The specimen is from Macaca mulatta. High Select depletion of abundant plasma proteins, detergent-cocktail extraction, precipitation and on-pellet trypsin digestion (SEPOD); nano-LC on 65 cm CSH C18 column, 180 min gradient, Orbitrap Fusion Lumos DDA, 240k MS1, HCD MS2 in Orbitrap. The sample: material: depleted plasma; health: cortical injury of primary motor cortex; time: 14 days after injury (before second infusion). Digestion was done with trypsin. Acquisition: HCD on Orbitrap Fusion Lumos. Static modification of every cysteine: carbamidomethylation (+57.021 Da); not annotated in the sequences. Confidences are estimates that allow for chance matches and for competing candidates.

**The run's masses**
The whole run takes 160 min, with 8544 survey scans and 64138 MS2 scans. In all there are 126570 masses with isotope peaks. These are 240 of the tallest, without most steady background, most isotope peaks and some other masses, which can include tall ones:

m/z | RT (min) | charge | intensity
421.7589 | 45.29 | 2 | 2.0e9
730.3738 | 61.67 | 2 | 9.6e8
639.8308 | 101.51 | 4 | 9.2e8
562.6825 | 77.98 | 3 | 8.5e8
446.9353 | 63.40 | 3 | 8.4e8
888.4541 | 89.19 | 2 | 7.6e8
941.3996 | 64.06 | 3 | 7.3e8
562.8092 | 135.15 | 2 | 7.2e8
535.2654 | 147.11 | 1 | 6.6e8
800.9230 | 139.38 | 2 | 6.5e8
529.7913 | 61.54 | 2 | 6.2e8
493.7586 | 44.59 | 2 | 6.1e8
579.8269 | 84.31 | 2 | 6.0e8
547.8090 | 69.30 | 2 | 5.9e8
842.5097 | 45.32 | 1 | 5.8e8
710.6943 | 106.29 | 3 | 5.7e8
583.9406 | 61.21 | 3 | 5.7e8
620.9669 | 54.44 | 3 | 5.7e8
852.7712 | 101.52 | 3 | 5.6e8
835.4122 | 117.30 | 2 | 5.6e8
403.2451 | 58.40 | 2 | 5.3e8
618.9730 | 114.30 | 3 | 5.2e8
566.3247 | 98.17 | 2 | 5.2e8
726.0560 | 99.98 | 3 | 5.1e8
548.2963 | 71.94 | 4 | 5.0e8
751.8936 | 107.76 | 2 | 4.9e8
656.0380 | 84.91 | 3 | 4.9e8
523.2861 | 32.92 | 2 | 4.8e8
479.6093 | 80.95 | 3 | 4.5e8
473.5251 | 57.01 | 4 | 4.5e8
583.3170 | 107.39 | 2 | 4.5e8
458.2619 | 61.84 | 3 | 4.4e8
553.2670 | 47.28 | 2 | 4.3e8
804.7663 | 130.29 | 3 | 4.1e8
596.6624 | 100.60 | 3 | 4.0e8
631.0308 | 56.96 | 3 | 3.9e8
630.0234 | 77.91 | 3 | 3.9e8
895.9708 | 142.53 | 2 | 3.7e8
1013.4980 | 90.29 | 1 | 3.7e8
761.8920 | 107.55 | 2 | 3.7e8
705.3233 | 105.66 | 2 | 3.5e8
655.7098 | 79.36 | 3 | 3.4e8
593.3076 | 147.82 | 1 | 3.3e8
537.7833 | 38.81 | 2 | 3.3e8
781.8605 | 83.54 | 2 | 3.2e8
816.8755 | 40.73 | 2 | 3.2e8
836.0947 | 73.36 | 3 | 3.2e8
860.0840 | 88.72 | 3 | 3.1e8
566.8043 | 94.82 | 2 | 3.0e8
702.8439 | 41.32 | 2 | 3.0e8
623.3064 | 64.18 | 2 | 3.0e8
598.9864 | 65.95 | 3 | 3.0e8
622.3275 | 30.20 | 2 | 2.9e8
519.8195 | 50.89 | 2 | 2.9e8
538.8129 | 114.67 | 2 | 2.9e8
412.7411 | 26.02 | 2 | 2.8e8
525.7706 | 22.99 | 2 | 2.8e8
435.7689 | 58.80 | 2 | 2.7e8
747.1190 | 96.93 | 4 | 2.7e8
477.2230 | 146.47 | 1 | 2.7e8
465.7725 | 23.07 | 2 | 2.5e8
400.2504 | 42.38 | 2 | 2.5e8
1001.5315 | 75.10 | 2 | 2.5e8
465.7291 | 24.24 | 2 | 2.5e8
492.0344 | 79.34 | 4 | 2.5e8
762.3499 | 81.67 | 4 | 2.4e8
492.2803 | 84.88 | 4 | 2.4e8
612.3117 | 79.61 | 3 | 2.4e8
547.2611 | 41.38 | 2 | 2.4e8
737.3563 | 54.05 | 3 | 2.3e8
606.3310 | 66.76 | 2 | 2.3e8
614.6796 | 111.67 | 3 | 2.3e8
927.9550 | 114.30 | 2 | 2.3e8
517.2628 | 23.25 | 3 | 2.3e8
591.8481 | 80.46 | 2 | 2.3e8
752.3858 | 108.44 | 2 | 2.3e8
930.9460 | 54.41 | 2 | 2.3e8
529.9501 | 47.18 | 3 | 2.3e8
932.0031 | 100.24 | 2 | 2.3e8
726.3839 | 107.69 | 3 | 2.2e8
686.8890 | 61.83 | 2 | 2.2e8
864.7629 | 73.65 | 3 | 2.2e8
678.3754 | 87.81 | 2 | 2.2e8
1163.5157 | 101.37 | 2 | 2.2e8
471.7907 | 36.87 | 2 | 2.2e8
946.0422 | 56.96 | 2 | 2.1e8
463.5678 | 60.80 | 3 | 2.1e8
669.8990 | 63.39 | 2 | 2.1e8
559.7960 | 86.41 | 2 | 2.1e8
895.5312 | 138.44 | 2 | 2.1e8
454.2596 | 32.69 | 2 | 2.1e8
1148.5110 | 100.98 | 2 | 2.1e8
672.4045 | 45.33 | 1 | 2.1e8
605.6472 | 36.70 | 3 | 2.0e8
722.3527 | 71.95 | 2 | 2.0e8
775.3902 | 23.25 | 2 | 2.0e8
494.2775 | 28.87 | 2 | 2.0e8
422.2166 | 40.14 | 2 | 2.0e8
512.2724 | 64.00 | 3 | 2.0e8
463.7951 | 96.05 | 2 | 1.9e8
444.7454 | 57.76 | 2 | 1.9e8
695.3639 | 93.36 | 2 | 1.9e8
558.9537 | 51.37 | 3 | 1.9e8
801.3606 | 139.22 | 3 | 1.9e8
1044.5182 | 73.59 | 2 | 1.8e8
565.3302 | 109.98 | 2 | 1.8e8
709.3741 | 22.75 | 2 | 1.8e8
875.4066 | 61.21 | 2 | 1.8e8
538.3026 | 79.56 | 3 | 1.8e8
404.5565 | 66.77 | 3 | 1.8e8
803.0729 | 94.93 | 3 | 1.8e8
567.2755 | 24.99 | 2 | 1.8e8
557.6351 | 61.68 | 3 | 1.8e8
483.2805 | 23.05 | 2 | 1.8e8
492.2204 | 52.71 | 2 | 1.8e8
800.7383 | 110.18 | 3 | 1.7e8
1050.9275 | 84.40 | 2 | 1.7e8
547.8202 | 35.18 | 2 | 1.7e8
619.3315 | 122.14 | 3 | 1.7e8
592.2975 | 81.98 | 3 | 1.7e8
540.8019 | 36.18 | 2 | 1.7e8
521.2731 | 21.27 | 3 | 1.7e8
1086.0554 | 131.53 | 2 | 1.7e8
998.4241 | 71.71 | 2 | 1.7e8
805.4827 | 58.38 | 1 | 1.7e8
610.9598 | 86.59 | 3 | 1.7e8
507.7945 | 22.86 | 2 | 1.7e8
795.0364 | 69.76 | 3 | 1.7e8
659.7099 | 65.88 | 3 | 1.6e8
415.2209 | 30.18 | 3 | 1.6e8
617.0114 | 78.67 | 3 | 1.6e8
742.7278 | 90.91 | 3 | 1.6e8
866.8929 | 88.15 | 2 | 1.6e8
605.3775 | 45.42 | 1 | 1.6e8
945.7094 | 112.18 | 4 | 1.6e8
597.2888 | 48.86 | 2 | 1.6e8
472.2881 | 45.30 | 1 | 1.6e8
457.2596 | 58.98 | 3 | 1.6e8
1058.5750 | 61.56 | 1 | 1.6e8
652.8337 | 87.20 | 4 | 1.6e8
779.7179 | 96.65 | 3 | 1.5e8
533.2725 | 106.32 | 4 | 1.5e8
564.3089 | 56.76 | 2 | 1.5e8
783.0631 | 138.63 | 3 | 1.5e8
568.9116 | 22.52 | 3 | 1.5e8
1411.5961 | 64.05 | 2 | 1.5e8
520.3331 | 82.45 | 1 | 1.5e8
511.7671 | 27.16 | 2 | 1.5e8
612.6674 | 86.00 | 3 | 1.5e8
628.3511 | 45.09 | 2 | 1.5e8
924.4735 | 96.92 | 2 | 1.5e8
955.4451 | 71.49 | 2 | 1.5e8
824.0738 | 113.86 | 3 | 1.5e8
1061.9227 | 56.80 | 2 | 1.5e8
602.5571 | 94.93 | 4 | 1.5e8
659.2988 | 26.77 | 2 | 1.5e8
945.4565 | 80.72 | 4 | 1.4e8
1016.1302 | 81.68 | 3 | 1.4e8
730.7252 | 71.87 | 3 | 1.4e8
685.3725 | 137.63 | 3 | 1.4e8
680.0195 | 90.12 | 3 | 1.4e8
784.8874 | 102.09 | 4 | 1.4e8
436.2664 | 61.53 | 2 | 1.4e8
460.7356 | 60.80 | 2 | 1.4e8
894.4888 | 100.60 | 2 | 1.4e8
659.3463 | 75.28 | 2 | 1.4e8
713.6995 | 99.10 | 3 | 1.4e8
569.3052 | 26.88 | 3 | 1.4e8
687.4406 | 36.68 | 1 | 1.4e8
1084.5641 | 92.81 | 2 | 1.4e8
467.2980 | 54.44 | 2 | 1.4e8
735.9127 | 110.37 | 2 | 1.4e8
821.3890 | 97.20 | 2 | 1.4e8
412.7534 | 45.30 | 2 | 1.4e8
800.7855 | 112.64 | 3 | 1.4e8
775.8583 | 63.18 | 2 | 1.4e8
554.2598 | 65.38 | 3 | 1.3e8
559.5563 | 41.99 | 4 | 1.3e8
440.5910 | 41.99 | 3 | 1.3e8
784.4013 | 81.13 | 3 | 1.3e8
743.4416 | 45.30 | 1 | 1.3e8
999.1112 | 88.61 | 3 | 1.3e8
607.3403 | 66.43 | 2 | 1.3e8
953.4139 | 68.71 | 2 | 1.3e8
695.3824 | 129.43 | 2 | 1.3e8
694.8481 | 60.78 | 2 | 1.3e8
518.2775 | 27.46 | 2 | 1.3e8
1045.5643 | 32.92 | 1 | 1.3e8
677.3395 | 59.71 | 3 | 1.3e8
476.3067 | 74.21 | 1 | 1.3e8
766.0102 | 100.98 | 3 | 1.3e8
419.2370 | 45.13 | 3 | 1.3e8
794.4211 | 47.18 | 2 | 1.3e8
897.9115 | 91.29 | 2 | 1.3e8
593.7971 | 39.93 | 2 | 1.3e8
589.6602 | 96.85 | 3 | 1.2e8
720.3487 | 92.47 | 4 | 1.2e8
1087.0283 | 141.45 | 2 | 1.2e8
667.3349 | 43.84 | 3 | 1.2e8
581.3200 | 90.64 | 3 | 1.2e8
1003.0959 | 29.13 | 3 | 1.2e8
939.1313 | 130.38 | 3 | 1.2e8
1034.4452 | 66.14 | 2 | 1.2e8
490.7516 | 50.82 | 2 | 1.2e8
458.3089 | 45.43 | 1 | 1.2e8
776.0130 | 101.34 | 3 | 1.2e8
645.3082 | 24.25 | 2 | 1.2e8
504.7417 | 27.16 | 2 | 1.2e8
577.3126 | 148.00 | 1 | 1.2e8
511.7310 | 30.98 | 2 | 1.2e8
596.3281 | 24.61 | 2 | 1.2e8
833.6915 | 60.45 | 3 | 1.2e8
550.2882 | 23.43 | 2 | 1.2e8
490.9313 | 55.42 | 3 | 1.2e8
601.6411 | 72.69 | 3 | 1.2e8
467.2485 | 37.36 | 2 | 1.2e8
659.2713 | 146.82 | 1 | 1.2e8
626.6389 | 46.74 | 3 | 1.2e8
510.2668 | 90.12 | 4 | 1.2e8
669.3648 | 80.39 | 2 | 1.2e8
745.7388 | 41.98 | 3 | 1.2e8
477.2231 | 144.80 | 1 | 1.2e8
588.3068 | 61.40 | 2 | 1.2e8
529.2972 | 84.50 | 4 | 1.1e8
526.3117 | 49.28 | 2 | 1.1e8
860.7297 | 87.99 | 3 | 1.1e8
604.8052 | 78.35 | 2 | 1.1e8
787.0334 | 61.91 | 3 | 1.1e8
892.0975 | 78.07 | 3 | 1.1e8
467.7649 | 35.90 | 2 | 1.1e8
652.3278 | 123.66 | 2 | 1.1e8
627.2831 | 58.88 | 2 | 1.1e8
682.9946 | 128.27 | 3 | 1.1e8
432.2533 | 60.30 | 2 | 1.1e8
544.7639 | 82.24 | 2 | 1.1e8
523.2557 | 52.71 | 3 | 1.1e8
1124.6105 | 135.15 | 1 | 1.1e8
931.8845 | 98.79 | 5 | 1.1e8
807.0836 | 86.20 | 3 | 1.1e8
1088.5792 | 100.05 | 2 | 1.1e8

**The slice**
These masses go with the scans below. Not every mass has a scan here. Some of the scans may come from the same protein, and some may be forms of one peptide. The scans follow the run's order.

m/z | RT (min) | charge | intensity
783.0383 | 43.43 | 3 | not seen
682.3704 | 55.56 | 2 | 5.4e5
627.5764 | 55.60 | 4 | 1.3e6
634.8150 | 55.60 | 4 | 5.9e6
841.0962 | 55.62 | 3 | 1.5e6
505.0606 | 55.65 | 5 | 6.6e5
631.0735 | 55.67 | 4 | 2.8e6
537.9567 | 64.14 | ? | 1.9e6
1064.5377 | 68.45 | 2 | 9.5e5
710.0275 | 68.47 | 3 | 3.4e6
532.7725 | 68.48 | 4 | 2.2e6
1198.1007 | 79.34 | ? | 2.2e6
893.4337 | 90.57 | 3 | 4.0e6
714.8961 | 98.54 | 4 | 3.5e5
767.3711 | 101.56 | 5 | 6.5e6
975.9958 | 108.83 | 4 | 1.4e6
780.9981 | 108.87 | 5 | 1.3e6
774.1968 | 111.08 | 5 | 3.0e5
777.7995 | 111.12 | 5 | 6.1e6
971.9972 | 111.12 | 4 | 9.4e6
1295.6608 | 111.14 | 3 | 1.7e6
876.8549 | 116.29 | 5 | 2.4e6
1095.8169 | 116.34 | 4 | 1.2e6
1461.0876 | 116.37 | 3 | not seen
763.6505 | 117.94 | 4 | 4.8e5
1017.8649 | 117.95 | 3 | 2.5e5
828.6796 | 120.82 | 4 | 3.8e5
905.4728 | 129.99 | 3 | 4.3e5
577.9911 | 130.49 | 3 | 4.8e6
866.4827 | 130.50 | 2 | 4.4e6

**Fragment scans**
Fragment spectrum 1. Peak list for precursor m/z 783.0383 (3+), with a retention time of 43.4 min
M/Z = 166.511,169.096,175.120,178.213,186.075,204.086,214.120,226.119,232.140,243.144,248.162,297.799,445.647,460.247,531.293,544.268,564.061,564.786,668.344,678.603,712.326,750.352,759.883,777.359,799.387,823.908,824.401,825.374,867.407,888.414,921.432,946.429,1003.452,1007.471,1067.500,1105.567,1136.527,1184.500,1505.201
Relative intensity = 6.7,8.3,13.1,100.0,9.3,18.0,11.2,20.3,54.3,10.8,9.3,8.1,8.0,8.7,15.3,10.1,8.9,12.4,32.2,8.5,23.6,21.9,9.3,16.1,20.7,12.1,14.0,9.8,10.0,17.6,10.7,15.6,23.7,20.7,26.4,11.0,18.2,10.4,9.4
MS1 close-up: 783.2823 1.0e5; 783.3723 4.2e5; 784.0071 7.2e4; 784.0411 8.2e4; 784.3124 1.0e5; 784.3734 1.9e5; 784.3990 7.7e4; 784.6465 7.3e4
Putative peptide: VNKDDEEFIESNKMHAIN[Deamidated]GR, 99%
Protein: Ceruloplasmin (CP, A0A1D5QT32)
Ions assigned: 232.14 -> y2 | 668.34 -> y6 | 1067.50 -> y18^2 | 1003.45 -> y17^2 | 799.39 -> y7 | 888.41 -> y15^2 | 777.36 -> precursor-NH3^3 | 531.29 -> y5 | 175.12 -> y1 | 564.79 -> y10^2 | 823.91 -> y14^2 | 214.12 -> b2 | 460.25 -> y4

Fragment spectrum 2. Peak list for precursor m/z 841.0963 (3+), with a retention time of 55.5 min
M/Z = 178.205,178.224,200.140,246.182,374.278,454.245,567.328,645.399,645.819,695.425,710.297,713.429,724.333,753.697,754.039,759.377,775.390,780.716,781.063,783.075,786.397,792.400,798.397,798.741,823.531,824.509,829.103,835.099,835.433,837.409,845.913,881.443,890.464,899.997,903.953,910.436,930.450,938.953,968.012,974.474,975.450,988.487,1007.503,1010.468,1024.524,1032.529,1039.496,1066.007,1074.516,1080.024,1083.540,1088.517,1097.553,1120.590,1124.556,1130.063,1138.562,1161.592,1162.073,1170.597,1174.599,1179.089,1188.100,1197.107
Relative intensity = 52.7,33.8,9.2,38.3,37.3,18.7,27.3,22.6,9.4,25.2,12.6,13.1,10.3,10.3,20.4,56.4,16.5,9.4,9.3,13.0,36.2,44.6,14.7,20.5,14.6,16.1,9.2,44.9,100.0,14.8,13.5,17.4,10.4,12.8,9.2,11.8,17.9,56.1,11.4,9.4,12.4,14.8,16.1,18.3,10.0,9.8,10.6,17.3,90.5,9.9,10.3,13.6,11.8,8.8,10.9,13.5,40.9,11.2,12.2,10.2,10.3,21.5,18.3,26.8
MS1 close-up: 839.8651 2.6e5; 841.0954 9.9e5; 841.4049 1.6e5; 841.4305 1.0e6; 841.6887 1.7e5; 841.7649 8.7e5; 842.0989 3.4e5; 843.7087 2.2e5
Putative peptide: no confident match

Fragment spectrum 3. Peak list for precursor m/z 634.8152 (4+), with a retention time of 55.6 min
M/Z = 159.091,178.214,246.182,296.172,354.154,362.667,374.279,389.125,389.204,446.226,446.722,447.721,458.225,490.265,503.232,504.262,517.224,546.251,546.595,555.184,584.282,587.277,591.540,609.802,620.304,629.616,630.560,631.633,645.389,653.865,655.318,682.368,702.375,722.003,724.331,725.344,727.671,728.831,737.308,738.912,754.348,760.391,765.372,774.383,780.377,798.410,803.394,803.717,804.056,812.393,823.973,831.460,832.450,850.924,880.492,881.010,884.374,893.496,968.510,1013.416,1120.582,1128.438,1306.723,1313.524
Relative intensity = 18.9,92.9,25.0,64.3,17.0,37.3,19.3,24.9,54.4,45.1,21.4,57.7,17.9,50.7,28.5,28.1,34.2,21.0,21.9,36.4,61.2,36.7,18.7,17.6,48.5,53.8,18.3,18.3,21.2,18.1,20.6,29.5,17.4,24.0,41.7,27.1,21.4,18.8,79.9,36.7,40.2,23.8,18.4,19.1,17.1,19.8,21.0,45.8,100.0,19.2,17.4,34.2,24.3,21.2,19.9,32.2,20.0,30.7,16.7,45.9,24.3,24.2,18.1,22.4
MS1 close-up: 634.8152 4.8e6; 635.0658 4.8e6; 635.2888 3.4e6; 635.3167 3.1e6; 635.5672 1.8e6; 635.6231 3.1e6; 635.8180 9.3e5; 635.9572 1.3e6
Putative peptide: no peptide assigned

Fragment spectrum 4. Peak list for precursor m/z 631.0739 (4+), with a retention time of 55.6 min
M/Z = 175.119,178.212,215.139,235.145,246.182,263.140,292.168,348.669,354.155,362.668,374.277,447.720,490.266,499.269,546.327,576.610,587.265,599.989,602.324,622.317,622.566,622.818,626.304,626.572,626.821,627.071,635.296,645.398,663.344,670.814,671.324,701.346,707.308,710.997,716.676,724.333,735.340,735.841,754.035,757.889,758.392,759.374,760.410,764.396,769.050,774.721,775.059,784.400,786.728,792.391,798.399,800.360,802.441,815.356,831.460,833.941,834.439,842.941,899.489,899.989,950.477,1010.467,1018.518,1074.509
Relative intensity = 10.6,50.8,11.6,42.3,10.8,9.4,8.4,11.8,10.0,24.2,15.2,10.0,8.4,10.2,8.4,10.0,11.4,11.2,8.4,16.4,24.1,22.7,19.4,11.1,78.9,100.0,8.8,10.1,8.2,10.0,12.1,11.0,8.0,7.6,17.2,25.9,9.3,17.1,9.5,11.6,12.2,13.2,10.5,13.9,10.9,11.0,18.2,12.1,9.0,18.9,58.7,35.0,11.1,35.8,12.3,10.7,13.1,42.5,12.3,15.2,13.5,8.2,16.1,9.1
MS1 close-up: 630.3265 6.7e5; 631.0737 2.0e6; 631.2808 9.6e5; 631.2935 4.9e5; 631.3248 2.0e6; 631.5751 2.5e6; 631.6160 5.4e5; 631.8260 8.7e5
Putative peptide: none found

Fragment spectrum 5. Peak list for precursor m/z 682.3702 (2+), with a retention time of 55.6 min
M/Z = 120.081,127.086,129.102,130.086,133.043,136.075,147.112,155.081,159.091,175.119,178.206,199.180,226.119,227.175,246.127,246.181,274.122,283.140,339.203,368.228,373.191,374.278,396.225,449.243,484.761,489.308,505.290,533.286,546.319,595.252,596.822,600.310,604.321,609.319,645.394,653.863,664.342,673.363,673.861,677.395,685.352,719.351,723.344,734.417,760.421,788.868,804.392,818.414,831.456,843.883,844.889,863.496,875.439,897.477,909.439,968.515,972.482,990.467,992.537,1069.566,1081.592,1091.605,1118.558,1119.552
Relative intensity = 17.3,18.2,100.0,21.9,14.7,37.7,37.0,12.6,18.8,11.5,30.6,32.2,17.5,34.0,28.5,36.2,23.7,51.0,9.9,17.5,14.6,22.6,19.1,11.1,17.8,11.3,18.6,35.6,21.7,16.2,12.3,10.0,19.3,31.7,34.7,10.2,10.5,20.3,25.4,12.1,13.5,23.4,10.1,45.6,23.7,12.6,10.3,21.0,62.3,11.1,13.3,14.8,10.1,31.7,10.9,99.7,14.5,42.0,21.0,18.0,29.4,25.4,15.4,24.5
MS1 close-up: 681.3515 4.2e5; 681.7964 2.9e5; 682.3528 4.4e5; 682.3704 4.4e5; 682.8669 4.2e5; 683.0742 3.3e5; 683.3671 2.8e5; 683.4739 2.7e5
Putative peptide: GPQLHADVGDKVK, 99%
Protein: Ceruloplasmin (CP, A0A1D5QT32)
Ions assigned: 129.10 -> y1-H2O | 968.52 -> y9 | 831.46 -> y8 | 283.14 -> b3 | 990.47 -> b10 | 147.11 -> y1 | 246.18 -> y2 | 533.29 -> b5 | 645.39 -> y6 | 609.32 -> b12^2 | 1081.59 -> y10 | 673.86 -> precursor-NH3^2 | 760.42 -> y7 | 719.35 -> b7 | 374.28 -> y3 | 130.09 -> y1-NH3 | 546.32 -> y5 | 818.41 -> b8 | 673.36 -> precursor-H2O^2 | 604.32 -> b6 | 396.23 -> b4 | 505.29 -> a5 | 127.09 -> a2 | 484.76 -> y9^2 | 226.12 -> int. PQ | 368.23 -> a4 | 1118.56 -> b11 | 155.08 -> b2 | 596.82 -> y11-NH3^2 | 489.31 -> y4 | 653.86 -> y12^2 | 875.44 -> b9 | 600.31 -> b12-H2O^2 | 339.20 -> int. PQL

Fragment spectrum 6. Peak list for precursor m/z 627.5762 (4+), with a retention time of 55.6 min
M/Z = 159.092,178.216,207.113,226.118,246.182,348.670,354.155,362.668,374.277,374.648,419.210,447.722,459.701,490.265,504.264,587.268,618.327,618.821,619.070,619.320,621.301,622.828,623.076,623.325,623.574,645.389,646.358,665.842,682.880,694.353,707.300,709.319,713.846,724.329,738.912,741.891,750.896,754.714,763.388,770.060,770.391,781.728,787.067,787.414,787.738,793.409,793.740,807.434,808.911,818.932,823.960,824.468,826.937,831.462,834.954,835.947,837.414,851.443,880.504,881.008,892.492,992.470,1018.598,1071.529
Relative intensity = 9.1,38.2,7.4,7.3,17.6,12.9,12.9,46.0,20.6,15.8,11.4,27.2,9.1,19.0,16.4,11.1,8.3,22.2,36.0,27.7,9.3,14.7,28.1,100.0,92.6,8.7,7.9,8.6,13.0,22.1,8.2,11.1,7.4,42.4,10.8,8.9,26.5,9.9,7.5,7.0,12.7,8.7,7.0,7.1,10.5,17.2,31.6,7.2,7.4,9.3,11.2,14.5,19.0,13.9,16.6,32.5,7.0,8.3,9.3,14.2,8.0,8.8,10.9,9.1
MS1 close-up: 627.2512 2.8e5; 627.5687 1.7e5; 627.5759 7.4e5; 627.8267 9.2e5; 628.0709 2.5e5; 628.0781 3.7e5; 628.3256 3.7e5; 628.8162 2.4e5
Putative peptide: unknown

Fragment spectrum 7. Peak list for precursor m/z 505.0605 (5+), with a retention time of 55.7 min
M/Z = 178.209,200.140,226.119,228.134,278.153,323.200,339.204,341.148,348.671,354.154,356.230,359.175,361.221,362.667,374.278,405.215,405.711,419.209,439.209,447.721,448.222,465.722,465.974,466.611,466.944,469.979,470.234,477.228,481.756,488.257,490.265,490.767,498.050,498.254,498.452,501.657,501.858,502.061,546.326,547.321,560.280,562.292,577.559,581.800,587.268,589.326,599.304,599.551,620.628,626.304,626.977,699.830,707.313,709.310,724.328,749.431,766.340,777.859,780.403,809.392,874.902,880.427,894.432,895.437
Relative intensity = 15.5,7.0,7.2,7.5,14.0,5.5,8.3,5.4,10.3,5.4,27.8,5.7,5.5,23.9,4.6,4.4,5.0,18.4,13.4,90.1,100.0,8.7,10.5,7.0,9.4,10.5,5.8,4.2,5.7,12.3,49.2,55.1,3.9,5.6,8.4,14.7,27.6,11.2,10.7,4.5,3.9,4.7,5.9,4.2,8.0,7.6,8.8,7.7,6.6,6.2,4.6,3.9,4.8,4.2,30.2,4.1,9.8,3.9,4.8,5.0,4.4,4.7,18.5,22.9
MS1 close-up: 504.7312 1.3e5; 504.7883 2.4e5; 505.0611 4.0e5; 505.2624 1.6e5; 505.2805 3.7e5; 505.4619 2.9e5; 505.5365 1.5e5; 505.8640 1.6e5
Putative peptide: KAEEEHLGILGPQLHADVGDKVK + a calcium ion in place of two protons (+37.947 Da) (site open), 40%
Protein: Ceruloplasmin (CP, A0A1D5QT32), if the peptide is right
Ions assigned: 448.22 -> b8^2 iso1 | 447.72 -> b8^2 | 724.33 -> b6 | 501.86 -> precursor-NH3^5 iso1 | 362.67 -> b6^2 | 894.43 -> b8 | 419.21 -> b7^2 | 501.66 -> precursor-NH3^5 | 439.21 -> b8-NH3^2 | 502.06 -> precursor-NH3^5 iso2 | 546.33 -> y5 | 339.20 -> int. PQL | 587.27 -> b5 | 200.14 -> b2 | 626.30 -> b17^3 | 323.20 -> y6^2 | 354.15 -> b6-NH3^2 | 562.29 -> y16^3 | 374.28 -> y3 | 560.28 -> y10^2

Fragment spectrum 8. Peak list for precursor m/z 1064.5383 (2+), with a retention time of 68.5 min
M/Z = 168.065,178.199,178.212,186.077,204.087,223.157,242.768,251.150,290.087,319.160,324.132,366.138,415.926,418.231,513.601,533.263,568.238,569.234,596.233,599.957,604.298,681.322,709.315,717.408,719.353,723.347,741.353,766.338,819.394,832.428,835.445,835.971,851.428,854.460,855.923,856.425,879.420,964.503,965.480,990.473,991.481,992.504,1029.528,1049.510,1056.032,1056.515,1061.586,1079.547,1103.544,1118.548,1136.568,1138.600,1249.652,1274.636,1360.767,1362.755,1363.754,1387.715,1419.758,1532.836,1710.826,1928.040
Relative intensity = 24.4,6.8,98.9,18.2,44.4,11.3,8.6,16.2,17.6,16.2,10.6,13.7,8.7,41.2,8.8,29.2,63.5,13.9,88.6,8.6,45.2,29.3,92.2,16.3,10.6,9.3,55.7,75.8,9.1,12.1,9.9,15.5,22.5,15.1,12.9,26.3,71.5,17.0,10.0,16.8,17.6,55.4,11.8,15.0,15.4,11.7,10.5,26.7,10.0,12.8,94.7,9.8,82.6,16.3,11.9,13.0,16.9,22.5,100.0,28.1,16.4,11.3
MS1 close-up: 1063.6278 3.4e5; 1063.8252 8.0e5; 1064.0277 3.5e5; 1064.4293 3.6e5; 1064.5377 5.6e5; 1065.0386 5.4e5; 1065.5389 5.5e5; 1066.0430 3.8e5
Putative peptide: AEEEHLGILGPQLHADVGDK, 99%
Protein: Ceruloplasmin (CP, A0A1D5QT32)
Ions assigned: 1419.76 -> y14 | 1136.57 -> y11 | 709.32 -> b6 | 596.23 -> b5 | 1249.65 -> y12 | 766.34 -> b7 | 879.42 -> b8 | 568.24 -> a5 | 741.35 -> y7 | 992.50 -> b9 | 604.30 -> y6 | 418.23 -> y4 | 681.32 -> a6 | 533.26 -> y5 | 1532.84 -> y15 | 1079.55 -> y10 | 856.43 -> b16^2 iso1 | 851.43 -> a8 | 1387.72 -> b13 | 991.48 -> b19^2 | 964.50 -> y18^2 | 1363.75 -> y13 iso1 | 1710.83 -> b16 | 1274.64 -> b12 | 251.15 -> int. HL | 319.16 -> y3 | 1056.03 -> precursor-NH3^2 | 1049.51 -> b10 | 1362.76 -> y13 | 855.92 -> b16^2 | 1118.55 -> y11-H2O | 223.16 -> int. HL-CO | 324.13 -> int. HAD | 965.48 -> y9-NH3 | 835.45 -> y16^2 | 723.35 -> y7-H2O

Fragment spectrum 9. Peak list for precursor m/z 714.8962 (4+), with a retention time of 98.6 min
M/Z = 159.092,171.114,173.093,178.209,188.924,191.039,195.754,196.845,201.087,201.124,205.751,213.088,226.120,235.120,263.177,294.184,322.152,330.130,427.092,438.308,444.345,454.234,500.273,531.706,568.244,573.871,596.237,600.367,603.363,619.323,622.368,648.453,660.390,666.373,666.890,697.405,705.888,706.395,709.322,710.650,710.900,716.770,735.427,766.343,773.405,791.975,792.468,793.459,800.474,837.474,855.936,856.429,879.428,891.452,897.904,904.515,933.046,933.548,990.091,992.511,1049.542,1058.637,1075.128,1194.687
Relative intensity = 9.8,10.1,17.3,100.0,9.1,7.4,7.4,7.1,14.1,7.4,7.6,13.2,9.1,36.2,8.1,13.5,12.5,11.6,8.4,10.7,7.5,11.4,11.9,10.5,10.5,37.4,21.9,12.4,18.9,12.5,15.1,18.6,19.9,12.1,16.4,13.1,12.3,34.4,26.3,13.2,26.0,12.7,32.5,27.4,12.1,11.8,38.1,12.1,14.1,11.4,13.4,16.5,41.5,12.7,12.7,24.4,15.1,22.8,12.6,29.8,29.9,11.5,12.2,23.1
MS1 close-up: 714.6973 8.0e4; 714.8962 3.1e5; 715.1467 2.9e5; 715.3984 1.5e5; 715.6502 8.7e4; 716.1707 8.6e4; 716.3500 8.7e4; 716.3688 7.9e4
Relative to scan 8, this peptide measures about 728.49 Da heavier. Shared peaks include scan 8's b5, b6, b7, b8, b9 and b16^2.
Putative peptide: AEEEHLGILGPQLHADVGDKVKIIFK, 99%
Protein: Ceruloplasmin (CP, A0A1D5QT32)
Ions assigned: 879.43 -> b8 | 573.87 -> y10^2 | 735.43 -> y13^2 | 1049.54 -> b10 | 992.51 -> b9 | 766.34 -> b7 | 709.32 -> b6 | 710.90 -> precursor-NH3^4 iso1 | 904.52 -> y16^2 | 933.55 -> y17^2 iso1 | 596.24 -> b5 | 603.36 -> y16^3 | 648.45 -> y5 | 173.09 -> a2 | 666.89 -> y12^2 | 933.05 -> y17^2 | 622.37 -> y17^3 | 201.09 -> b2 | 294.18 -> y2 | 855.94 -> b16^2 | 710.65 -> precursor-NH3^4 | 716.77 -> y20^3 | 791.98 -> y14^2 | 330.13 -> b3 | 438.31 -> y7^2 | 568.24 -> a5 | 171.11 -> int. LG | 226.12 -> int. PQ

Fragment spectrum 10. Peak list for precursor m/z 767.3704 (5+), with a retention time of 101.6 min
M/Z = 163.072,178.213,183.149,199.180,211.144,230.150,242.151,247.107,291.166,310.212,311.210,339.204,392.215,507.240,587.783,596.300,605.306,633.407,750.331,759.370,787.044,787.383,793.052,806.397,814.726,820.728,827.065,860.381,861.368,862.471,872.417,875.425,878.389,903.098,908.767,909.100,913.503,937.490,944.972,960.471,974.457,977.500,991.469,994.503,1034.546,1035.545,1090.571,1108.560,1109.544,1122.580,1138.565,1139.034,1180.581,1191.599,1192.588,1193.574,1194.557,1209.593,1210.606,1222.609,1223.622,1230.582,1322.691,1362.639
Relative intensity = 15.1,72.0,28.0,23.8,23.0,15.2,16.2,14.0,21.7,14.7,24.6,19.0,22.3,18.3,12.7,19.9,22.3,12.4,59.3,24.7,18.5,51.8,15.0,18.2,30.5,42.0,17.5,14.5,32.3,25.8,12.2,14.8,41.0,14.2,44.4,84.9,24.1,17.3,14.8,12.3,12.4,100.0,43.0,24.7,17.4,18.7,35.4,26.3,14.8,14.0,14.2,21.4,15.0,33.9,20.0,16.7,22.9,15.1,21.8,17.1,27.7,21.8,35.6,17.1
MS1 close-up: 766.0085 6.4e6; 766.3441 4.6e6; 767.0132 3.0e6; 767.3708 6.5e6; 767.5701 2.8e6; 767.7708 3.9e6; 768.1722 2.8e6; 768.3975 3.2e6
Putative peptide: APGIWLLHCHVTDHIHAGMETTYTVLQNEDTKSG isolated at M+1, 90%
Protein: Ceruloplasmin (CP, A0A1D5QT32)
Ions assigned: 750.33 -> y7 | 991.47 -> y9 | 878.39 -> y8 | 1191.60 -> y11 | 861.37 -> y8-NH3 | 759.37 -> b20^3 | 311.21 -> a4 | 392.22 -> y4 | 1230.58 -> b22-H2O^2 | 291.17 -> y3 | 596.30 -> y11^2 | 339.20 -> b4 | 507.24 -> y5 | 1362.64 -> b24-H2O^2 | 163.07 -> y2 | 793.05 -> b21^3 | 860.38 -> y8-H2O | 1138.57 -> b20^2 | 587.78 -> y11-NH3^2 | 974.46 -> y9-NH3

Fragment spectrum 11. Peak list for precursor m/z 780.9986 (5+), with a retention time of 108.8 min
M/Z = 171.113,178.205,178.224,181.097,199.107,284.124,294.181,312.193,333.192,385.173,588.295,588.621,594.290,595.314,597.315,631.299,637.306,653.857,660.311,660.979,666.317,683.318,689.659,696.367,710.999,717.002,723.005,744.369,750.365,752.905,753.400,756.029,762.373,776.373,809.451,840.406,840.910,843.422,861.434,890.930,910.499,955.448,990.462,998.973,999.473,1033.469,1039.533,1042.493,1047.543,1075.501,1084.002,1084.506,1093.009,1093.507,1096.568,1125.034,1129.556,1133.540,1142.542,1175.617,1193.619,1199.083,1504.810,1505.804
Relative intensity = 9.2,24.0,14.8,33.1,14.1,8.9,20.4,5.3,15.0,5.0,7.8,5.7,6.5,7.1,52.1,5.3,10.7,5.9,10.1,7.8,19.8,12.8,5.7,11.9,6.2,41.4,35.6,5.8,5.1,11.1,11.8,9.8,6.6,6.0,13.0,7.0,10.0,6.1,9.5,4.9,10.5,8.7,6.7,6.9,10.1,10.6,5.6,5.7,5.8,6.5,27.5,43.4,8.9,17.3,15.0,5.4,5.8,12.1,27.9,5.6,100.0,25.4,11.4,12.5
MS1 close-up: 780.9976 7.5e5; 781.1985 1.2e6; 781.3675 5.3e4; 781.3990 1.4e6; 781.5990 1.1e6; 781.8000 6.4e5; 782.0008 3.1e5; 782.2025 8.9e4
Putative peptide: NM[Oxidation]ATRPYSIHAHGVQTESSTVIPTLPGETLTYVWK, 99%
Protein: Ceruloplasmin (CP, A0A1D5QT32)
Ions assigned: 1193.62 -> y10 | 597.32 -> y10^2 | 1084.51 -> b20-NH3^2 | 181.10 -> int. PT-H2O | 1142.54 -> b21^2 | 1084.00 -> b20-H2O^2 | 1199.08 -> b22^2 | 294.18 -> int. IPT-H2O | 666.32 -> b18^3 | 1093.51 -> b20^2 iso1 | 333.19 -> y2 | 1096.57 -> y9 | 199.11 -> int. PT | 809.45 -> y6 | 1505.80 -> y13 iso1 | 1133.54 -> b21-H2O^2 | 696.37 -> y5 | 1504.81 -> y13 | 752.91 -> y13^2 | 637.31 -> b17^3 | 1033.47 -> b9-NH3 | 910.50 -> y7 | 999.47 -> b18^2 iso1 | 840.91 -> b15^2 iso1 | 171.11 -> int. PT-CO | 1093.01 -> b20^2 | 284.12 -> int. PGE | 955.45 -> b17^2 | 595.31 -> y4 | 840.41 -> b15^2 | 998.97 -> b18^2 | 990.46 -> b18-NH3^2 | 594.29 -> b10^2 | 776.37 -> b14^2 | 653.86 -> y11^2 | 1042.49 -> b19^2 | 1039.53 -> y8 | 1175.62 -> y21^2 | 312.19 -> int. IPT | 385.17 -> int. PGET | 890.93 -> b16^2

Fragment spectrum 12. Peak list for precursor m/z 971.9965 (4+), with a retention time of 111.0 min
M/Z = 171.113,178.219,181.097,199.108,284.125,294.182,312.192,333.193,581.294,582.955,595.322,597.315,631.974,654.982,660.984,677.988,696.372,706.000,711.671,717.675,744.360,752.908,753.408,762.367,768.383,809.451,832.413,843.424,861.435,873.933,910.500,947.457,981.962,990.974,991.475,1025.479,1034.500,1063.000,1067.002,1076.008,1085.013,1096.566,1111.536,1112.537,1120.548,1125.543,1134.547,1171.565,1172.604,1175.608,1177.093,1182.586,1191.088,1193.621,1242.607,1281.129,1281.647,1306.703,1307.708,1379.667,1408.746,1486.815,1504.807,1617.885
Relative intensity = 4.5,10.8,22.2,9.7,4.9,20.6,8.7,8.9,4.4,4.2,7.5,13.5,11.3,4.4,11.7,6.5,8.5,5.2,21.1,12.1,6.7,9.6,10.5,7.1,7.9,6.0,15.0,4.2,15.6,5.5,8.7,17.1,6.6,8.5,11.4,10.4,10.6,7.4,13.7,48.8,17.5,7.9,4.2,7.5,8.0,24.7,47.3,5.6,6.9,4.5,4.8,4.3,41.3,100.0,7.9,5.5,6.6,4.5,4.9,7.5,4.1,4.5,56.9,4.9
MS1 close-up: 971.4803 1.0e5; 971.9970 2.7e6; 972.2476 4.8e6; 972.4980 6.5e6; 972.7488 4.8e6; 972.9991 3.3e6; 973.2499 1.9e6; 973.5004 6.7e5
Compared with scan 11, the neutral mass is about 16.00 Da lighter. Recurring here: scan 11's y6, y7, y9, y10, y10^2, y13, y13^2 and y21^2. Shifted by that mass, divided by the ion's charge: that scan's b14^2 to 768.38, b15^2 to 832.41, b17^2 to 947.46, b17^3 to 631.97, b18^2 to 990.97.
Putative peptide: NMATRPYSIHAHGVQTESSTVIPTLPGETLTYVWK, 99%
Protein: Ceruloplasmin (CP, A0A1D5QT32)
Ions assigned: 1193.62 -> y10 | 1504.81 -> y13 | 1076.01 -> b20-H2O^2 | 1134.55 -> b21^2 | 1191.09 -> b22^2 | 1125.54 -> b21-H2O^2 | 181.10 -> int. PT-H2O | 294.18 -> int. IPT-H2O | 1085.01 -> b20^2 | 947.46 -> b17^2 | 832.41 -> b15^2 | 597.32 -> y10^2 | 660.98 -> b18^3 | 991.48 -> b18^2 iso1 | 631.97 -> b17^3 | 1034.50 -> b9 | 753.41 -> y13^2 iso1 | 1025.48 -> b19-H2O^2 | 199.11 -> int. PT | 752.91 -> y13^2 | 333.19 -> y2 | 312.19 -> int. IPT | 910.50 -> y7 | 990.97 -> b18^2 | 696.37 -> y5 | 1242.61 -> b11 | 768.38 -> b14^2 | 1096.57 -> y9 | 1379.67 -> b12 | 595.32 -> y4 | 981.96 -> b18-H2O^2 | 809.45 -> y6 | 1171.57 -> b10 | 873.93 -> b16-H2O^2 | 1281.13 -> b24-H2O^2 | 284.13 -> int. PGE | 1307.71 -> y11 iso1 | 1617.89 -> y14 | 171.11 -> int. PT-CO | 1306.70 -> y11 | 1175.61 -> y21^2 | 1182.59 -> b22-NH3^2

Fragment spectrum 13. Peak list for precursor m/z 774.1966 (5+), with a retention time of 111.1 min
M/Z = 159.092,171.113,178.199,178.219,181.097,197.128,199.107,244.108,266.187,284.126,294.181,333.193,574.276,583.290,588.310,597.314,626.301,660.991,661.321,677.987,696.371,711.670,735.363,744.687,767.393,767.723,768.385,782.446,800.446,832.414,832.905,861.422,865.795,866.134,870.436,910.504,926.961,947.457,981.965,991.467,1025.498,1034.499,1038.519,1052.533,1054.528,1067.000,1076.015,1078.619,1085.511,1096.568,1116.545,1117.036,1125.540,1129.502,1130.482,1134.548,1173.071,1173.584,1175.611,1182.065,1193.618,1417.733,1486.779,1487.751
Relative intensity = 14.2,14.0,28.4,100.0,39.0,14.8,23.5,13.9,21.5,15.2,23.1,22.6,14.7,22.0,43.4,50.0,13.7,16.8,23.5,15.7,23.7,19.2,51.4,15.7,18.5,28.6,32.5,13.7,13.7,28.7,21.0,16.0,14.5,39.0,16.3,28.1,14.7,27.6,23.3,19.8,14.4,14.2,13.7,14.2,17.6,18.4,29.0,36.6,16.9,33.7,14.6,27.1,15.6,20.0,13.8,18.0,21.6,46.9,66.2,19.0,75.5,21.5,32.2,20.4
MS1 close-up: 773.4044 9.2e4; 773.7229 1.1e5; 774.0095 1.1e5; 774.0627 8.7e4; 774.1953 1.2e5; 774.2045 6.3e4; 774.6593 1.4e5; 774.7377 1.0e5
Putative peptide: unknown

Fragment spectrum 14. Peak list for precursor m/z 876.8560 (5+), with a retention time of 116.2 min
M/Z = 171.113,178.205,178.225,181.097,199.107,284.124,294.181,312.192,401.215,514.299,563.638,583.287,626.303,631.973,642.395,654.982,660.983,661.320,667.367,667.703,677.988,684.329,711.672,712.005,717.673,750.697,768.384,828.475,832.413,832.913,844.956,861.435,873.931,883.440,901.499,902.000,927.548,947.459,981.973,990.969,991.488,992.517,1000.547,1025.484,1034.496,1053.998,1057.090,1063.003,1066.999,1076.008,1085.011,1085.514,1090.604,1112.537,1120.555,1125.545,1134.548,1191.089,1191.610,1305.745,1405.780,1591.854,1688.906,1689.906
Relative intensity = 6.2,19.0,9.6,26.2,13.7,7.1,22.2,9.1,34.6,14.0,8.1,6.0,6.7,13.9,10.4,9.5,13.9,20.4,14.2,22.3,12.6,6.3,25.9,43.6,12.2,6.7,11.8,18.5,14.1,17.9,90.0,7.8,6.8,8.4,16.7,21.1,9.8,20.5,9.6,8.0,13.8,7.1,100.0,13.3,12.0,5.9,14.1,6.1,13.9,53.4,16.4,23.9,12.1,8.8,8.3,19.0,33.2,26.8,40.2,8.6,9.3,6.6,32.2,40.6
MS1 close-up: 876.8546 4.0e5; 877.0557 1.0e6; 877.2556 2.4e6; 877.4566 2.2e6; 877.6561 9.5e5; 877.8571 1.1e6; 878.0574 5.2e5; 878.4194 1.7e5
Against scan 12, this peptide measures about 495.29 Da heavier. The peaks in common include that scan's b15^2, b17^2, b17^3, b18^2, b18^3, b20^2, b21^2 and b22^2. Shifted by that mass: scan 12's y2 to 828.48 (y6 here), y4 to 1090.60 (y8 here), y7 to 1405.78 (y11 here), y9 to 1591.85 (y13 here), y10 to 1688.91 (y14 here).
Putative peptide: NMATRPYSIHAHGVQTESSTVIPTLPGETLTYVWKIPER, 90%
Protein: Ceruloplasmin (CP, A0A1D5QT32)
Ions assigned: 1000.55 -> y17^2 | 844.96 -> y14^2 | 1076.01 -> b20-H2O^2 | 1689.91 -> y14 iso1 | 401.22 -> y3 | 1134.55 -> b21^2 | 1688.91 -> y14 | 1191.09 -> b22^2 | 181.10 -> int. PT-H2O | 1085.51 -> b20^2 iso1 | 667.70 -> y17^3 iso1 | 294.18 -> int. IPT-H2O | 902.00 -> y15^2 iso1 | 947.46 -> b17^2 | 661.32 -> b18^3 iso1 | 1125.55 -> b21-H2O^2 | 828.48 -> y6 | 832.91 -> b15^2 iso1 | 901.50 -> y15^2 | 1085.01 -> b20^2 | 667.37 -> y17^3 | 832.41 -> b15^2 | 1057.09 -> y18^2 | 514.30 -> y4 | 660.98 -> b18^3 | 631.97 -> b17^3 | 199.11 -> int. PT | 1025.48 -> b19-H2O^2 | 1090.60 -> y8 | 768.38 -> b14^2 | 642.40 -> y5 | 927.55 -> y7 | 981.97 -> b18-H2O^2 | 1405.78 -> y11 | 312.19 -> int. IPT | 563.64 -> y14^3 | 990.97 -> b18^2 | 284.12 -> int. PGE | 873.93 -> b16-H2O^2 | 1591.85 -> y13 | 171.11 -> int. PT-CO

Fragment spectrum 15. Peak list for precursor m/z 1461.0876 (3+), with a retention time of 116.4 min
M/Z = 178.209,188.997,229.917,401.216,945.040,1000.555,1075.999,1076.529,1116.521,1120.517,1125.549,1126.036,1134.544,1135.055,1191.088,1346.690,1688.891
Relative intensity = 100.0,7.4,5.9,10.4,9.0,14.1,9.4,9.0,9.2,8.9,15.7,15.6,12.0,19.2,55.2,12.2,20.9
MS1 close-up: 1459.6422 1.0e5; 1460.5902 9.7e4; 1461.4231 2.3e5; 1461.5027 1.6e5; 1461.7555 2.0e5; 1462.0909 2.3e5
Putative peptide: NMATRPYSIHAHGVQTESSTVIPTLPGETLTYVWKIPER isolated at M+1, 60%
Protein: Ceruloplasmin (CP, A0A1D5QT32), if the peptide is right
Ions assigned: 1191.09 -> b22^2 | 1688.89 -> y14 | 1135.06 -> b21^2 iso1 | 1125.55 -> b21-H2O^2 | 1126.04 -> b21-NH3^2 | 1000.56 -> y17^2 | 1346.69 -> b25^2 | 1134.54 -> b21^2 | 401.22 -> y3 | 1076.00 -> b20-H2O^2

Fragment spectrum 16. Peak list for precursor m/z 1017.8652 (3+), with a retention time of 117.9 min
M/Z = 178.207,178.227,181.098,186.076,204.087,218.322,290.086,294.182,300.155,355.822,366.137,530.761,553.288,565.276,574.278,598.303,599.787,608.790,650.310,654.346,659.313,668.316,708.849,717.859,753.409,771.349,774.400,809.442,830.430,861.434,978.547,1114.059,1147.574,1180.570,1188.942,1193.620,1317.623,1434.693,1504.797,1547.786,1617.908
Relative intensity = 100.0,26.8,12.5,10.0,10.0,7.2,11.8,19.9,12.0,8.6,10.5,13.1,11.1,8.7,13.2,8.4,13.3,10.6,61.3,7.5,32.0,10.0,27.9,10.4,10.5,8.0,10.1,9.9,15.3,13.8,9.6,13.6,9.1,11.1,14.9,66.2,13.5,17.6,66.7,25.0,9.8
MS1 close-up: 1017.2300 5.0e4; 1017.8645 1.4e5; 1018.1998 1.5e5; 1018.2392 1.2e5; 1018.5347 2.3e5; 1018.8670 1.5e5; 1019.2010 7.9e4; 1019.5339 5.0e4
Compared with scan 12, this peptide measures about 833.38 Da lighter. The peaks in common include that scan's y6, y10, y13 and y14. Shifted by that mass, divided by the ion's charge: that scan's b17^2 to 530.76 (b10^2 here), b18^2 to 574.28 (b11^2 here), b20^2 to 668.32 (b13^2 here), b21^2 to 717.86 (b14^2 here), b22^2 to 774.40 (b15^2 here).
Putative peptide: SIHAHGVQTESSTVIPTLPGETLTYVWK, 90%
Protein: Ceruloplasmin (CP, A0A1D5QT32)
Ions assigned: 1504.80 -> y13 | 1193.62 -> y10 | 659.31 -> b13-H2O^2 | 708.85 -> b14-H2O^2 | 1547.79 -> b15 | 1434.69 -> b14 | 830.43 -> b8 | 1317.62 -> b13-H2O | 574.28 -> b11^2 | 530.76 -> b10^2 | 608.79 -> b12-H2O^2 | 717.86 -> b14^2 | 774.40 -> b15^2 | 668.32 -> b13^2 | 809.44 -> y6 | 1617.91 -> y14 | 565.28 -> b11-H2O^2

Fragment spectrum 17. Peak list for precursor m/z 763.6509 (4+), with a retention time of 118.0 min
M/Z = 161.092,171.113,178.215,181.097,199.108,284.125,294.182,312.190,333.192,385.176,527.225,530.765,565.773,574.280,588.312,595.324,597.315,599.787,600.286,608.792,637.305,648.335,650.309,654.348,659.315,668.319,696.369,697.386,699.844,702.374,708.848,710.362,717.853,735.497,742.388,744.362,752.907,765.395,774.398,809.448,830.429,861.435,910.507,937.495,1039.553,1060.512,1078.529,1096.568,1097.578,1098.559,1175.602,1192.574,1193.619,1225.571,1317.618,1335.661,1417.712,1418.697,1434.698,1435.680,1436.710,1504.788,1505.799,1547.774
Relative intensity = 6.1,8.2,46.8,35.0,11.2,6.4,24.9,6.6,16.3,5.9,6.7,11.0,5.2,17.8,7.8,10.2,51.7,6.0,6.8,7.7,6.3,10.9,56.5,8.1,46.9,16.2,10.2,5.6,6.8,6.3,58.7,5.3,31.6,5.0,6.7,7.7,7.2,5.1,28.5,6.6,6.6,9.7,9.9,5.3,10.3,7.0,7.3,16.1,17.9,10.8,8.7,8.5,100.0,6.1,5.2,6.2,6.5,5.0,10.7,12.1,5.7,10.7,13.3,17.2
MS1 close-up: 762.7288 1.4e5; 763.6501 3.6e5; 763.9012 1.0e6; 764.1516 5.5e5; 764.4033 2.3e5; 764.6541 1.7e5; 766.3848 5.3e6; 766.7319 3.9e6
Same neutral mass as scan 16, in a different charge state and at about the same time. The peaks in common include that scan's b13^2, b14, b14^2, b15, b15^2, y6, y10 and y13.
Putative peptide: SIHAHGVQTESSTVIPTLPGETLTYVWK, 99%
Protein: Ceruloplasmin (CP, A0A1D5QT32)
Ions assigned: 1193.62 -> y10 | 708.85 -> b14-H2O^2 | 597.32 -> y10^2 | 659.32 -> b13-H2O^2 | 181.10 -> int. PT-H2O | 717.85 -> b14^2 | 774.40 -> b15^2 | 294.18 -> int. IPT-H2O | 1097.58 -> y9 iso1 | 574.28 -> b11^2 | 1547.77 -> b15 | 333.19 -> y2 | 668.32 -> b13^2 | 1096.57 -> y9 | 1505.80 -> y13 iso1 | 199.11 -> int. PT | 530.77 -> b10^2 | 1434.70 -> b14 | 1504.79 -> y13 | 1039.55 -> y8 | 595.32 -> y4 | 696.37 -> y5 | 910.51 -> y7 | 1175.60 -> y21^2 | 171.11 -> int. PT-CO | 588.31 -> y10-H2O^2 | 608.79 -> b12-H2O^2 | 752.91 -> y13^2 | 1060.51 -> b10 | 312.19 -> int. IPT | 830.43 -> b8 | 809.45 -> y6 | 1417.71 -> y26-NH3^2 | 284.13 -> int. PGE | 702.37 -> b7 | 1317.62 -> b13-H2O | 565.77 -> b11-NH3^2 | 765.40 -> b15-H2O^2

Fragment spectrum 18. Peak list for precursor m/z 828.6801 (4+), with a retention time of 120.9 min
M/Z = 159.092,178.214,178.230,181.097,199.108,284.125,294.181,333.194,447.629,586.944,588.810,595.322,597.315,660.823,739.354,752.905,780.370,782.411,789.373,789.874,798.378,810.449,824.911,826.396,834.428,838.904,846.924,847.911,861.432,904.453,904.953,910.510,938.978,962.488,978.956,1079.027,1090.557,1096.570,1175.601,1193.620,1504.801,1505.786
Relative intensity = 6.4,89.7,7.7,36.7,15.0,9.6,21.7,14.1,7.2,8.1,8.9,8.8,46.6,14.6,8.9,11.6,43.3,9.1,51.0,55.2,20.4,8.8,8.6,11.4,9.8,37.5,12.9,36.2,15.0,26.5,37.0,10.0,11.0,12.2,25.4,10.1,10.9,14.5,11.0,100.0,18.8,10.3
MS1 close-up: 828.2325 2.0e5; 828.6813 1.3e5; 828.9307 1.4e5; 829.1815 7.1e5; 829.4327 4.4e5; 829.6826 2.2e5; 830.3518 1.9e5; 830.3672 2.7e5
Relative to scan 17, the neutral mass is about 260.12 Da heavier. The peaks in common include that scan's y4, y7, y9, y10, y10^2, y13, y13^2 and y21^2. Moved by the same mass, divided by the ion's charge: that scan's b7 to 962.49 (b9 here), b8 to 1090.56 (b10 here), b10^2 to 660.82 (b12^2 here), b13^2 to 798.38 (b15^2 here), b14^2 to 847.91 (b16^2 here).
Putative peptide: PYSIHAHGVQTESSTVIPTLPGETLTYVWK, 90%
Protein: Ceruloplasmin (CP, A0A1D5QT32)
Ions assigned: 1193.62 -> y10 | 789.87 -> b15-NH3^2 | 789.37 -> b15-H2O^2 | 597.32 -> y10^2 | 838.90 -> b16-H2O^2 | 904.95 -> b17^2 iso1 | 181.10 -> int. PT-H2O | 847.91 -> b16^2 | 904.45 -> b17^2 | 798.38 -> b15^2 | 1504.80 -> y13 | 199.11 -> int. PT | 660.82 -> b12^2 | 1096.57 -> y9 | 333.19 -> y2 | 962.49 -> b9 | 752.91 -> y13^2 | 1175.60 -> y21^2 | 1090.56 -> b10 | 910.51 -> y7 | 284.13 -> int. PGE | 588.81 -> y10-NH3^2 | 595.32 -> y4 | 159.09 -> W immonium

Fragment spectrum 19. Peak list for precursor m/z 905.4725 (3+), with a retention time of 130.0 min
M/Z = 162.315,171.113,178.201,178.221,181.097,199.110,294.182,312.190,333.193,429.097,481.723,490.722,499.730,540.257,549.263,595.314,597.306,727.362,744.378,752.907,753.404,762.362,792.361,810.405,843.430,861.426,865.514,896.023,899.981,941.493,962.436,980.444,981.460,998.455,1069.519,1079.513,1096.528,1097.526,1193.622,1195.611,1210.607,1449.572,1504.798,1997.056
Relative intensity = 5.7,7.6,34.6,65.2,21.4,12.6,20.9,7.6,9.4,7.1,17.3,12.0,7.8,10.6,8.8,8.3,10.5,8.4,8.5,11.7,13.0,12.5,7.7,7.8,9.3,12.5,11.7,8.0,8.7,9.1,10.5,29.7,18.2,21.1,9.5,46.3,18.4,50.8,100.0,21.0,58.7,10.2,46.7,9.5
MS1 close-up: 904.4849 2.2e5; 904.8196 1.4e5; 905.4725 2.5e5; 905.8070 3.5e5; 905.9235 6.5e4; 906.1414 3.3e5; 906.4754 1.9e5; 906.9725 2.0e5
Relative to scan 16, this peptide measures about 337.18 Da lighter. The peaks in common include scan 16's y10 and y13. Moved by the same mass, divided by the ion's charge: scan 16's b13^2 to 499.73 (b10^2 here), b14 to 1097.53 (b11 here), b14^2 to 549.26 (b11^2 here), b15 to 1210.61 (b12 here).
Putative peptide: AHGVQTESSTVIPTLPGETLTYVWK, 90%
Protein: Ceruloplasmin (CP, A0A1D5QT32)
Ions assigned: 1193.62 -> y10 | 1210.61 -> b12 | 1097.53 -> b11 | 1504.80 -> y13 | 1079.51 -> b11-H2O | 980.44 -> b10-H2O | 181.10 -> int. PT-H2O | 998.46 -> b10 | 294.18 -> int. IPT-H2O | 753.40 -> y13^2 iso1 | 199.11 -> int. PT | 490.72 -> b10-H2O^2 | 752.91 -> y13^2 | 540.26 -> b11-H2O^2 | 597.31 -> y10^2 | 333.19 -> y2 | 549.26 -> b11^2 | 499.73 -> b10^2 | 792.36 -> b8-H2O | 312.19 -> int. IPT | 171.11 -> int. PT-CO

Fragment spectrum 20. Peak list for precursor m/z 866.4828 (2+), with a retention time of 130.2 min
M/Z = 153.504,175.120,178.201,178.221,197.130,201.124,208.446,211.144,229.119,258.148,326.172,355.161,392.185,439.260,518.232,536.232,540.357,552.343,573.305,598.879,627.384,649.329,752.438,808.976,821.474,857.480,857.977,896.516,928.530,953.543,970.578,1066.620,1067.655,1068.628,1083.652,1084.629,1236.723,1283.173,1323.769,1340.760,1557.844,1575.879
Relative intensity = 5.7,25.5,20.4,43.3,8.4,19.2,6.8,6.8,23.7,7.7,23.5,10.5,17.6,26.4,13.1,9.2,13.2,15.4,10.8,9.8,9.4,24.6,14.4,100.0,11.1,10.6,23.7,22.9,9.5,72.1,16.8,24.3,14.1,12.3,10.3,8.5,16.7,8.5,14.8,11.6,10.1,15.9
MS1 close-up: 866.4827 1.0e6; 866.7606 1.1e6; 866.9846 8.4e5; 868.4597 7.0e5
Putative peptide: DLYSGLIGPLIVCRR, 99%
Protein: Ceruloplasmin (CP, A0A1D5QT32)
Ions assigned: 808.98 -> y14^2 | 953.54 -> y8-NH3 | 175.12 -> y1 | 649.33 -> b6 | 1066.62 -> y9-NH3 | 857.98 -> precursor-NH3^2 | 229.12 -> b2 | 896.52 -> y7-NH3 | 201.12 -> a2 | 392.19 -> b3 | 970.58 -> y8 | 1236.72 -> y11-NH3 | 1323.77 -> y12-NH3 | 752.44 -> y13^2 | 518.23 -> b5-H2O | 1340.76 -> y12 | 573.31 -> y4-NH3 | 857.48 -> precursor-H2O^2 | 1083.65 -> y9 | 1557.84 -> b14 | 598.88 -> y10^2 | 627.38 -> y11^2 | 536.23 -> b5 | 258.15 -> int. SGL | 211.14 -> int. PL

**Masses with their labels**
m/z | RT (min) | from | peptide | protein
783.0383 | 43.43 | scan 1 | VNKDDEEFIESNKMHAIN[Deamidated]GR | Ceruloplasmin (A0A1D5QT32)
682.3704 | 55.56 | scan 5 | GPQLHADVGDKVK | Ceruloplasmin (A0A1D5QT32)
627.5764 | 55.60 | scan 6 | unknown | -
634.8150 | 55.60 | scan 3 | unknown | -
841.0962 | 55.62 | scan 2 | unknown | -
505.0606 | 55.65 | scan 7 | KAEEEHLGILGPQLHADVGDKVK + a calcium ion in place of two protons (+37.947 Da) (site open) (only a guess) | Ceruloplasmin (A0A1D5QT32), if the peptide is right
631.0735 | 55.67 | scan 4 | unknown | -
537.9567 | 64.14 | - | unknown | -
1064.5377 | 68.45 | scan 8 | AEEEHLGILGPQLHADVGDK | Ceruloplasmin (A0A1D5QT32)
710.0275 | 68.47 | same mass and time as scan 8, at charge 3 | AEEEHLGILGPQLHADVGDK | Ceruloplasmin (A0A1D5QT32)
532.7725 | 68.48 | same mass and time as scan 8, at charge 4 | AEEEHLGILGPQLHADVGDK | Ceruloplasmin (A0A1D5QT32)
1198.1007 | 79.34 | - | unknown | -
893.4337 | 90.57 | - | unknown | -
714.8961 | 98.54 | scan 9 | AEEEHLGILGPQLHADVGDKVKIIFK | Ceruloplasmin (A0A1D5QT32)
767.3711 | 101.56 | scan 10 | APGIWLLHCHVTDHIHAGMETTYTVLQNEDTKSG isolated at M+1 | Ceruloplasmin (A0A1D5QT32)
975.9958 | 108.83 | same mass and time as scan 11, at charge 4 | NM[Oxidation]ATRPYSIHAHGVQTESSTVIPTLPGETLTYVWK | Ceruloplasmin (A0A1D5QT32)
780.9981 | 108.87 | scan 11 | NM[Oxidation]ATRPYSIHAHGVQTESSTVIPTLPGETLTYVWK | Ceruloplasmin (A0A1D5QT32)
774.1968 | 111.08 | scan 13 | unknown | -
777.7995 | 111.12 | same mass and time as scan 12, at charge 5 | NMATRPYSIHAHGVQTESSTVIPTLPGETLTYVWK | Ceruloplasmin (A0A1D5QT32)
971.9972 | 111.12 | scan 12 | NMATRPYSIHAHGVQTESSTVIPTLPGETLTYVWK | Ceruloplasmin (A0A1D5QT32)
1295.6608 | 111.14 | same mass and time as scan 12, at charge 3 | NMATRPYSIHAHGVQTESSTVIPTLPGETLTYVWK | Ceruloplasmin (A0A1D5QT32)
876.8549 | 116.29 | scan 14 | NMATRPYSIHAHGVQTESSTVIPTLPGETLTYVWKIPER | Ceruloplasmin (A0A1D5QT32)
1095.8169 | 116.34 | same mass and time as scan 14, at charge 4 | NMATRPYSIHAHGVQTESSTVIPTLPGETLTYVWKIPER | Ceruloplasmin (A0A1D5QT32)
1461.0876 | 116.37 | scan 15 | NMATRPYSIHAHGVQTESSTVIPTLPGETLTYVWKIPER isolated at M+1 (uncertain) | Ceruloplasmin (A0A1D5QT32), if the peptide is right
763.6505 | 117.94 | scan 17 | SIHAHGVQTESSTVIPTLPGETLTYVWK | Ceruloplasmin (A0A1D5QT32)
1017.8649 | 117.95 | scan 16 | SIHAHGVQTESSTVIPTLPGETLTYVWK | Ceruloplasmin (A0A1D5QT32)
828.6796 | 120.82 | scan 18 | PYSIHAHGVQTESSTVIPTLPGETLTYVWK | Ceruloplasmin (A0A1D5QT32)
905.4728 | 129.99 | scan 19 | AHGVQTESSTVIPTLPGETLTYVWK | Ceruloplasmin (A0A1D5QT32)
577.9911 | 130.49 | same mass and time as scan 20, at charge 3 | DLYSGLIGPLIVCRR | Ceruloplasmin (A0A1D5QT32)
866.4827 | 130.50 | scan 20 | DLYSGLIGPLIVCRR | Ceruloplasmin (A0A1D5QT32)

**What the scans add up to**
- Scans 1, 5, 8, 9, 10, 11, 12, 14, 16, 17, 18, 19 and 20: 11 peptides of Ceruloplasmin (CP, A0A1D5QT32). These scans cover residues 800-864, 888-902, 945-964 and 1032-1065 of its 1065 residues. Scans 7 and 15 may belong here too.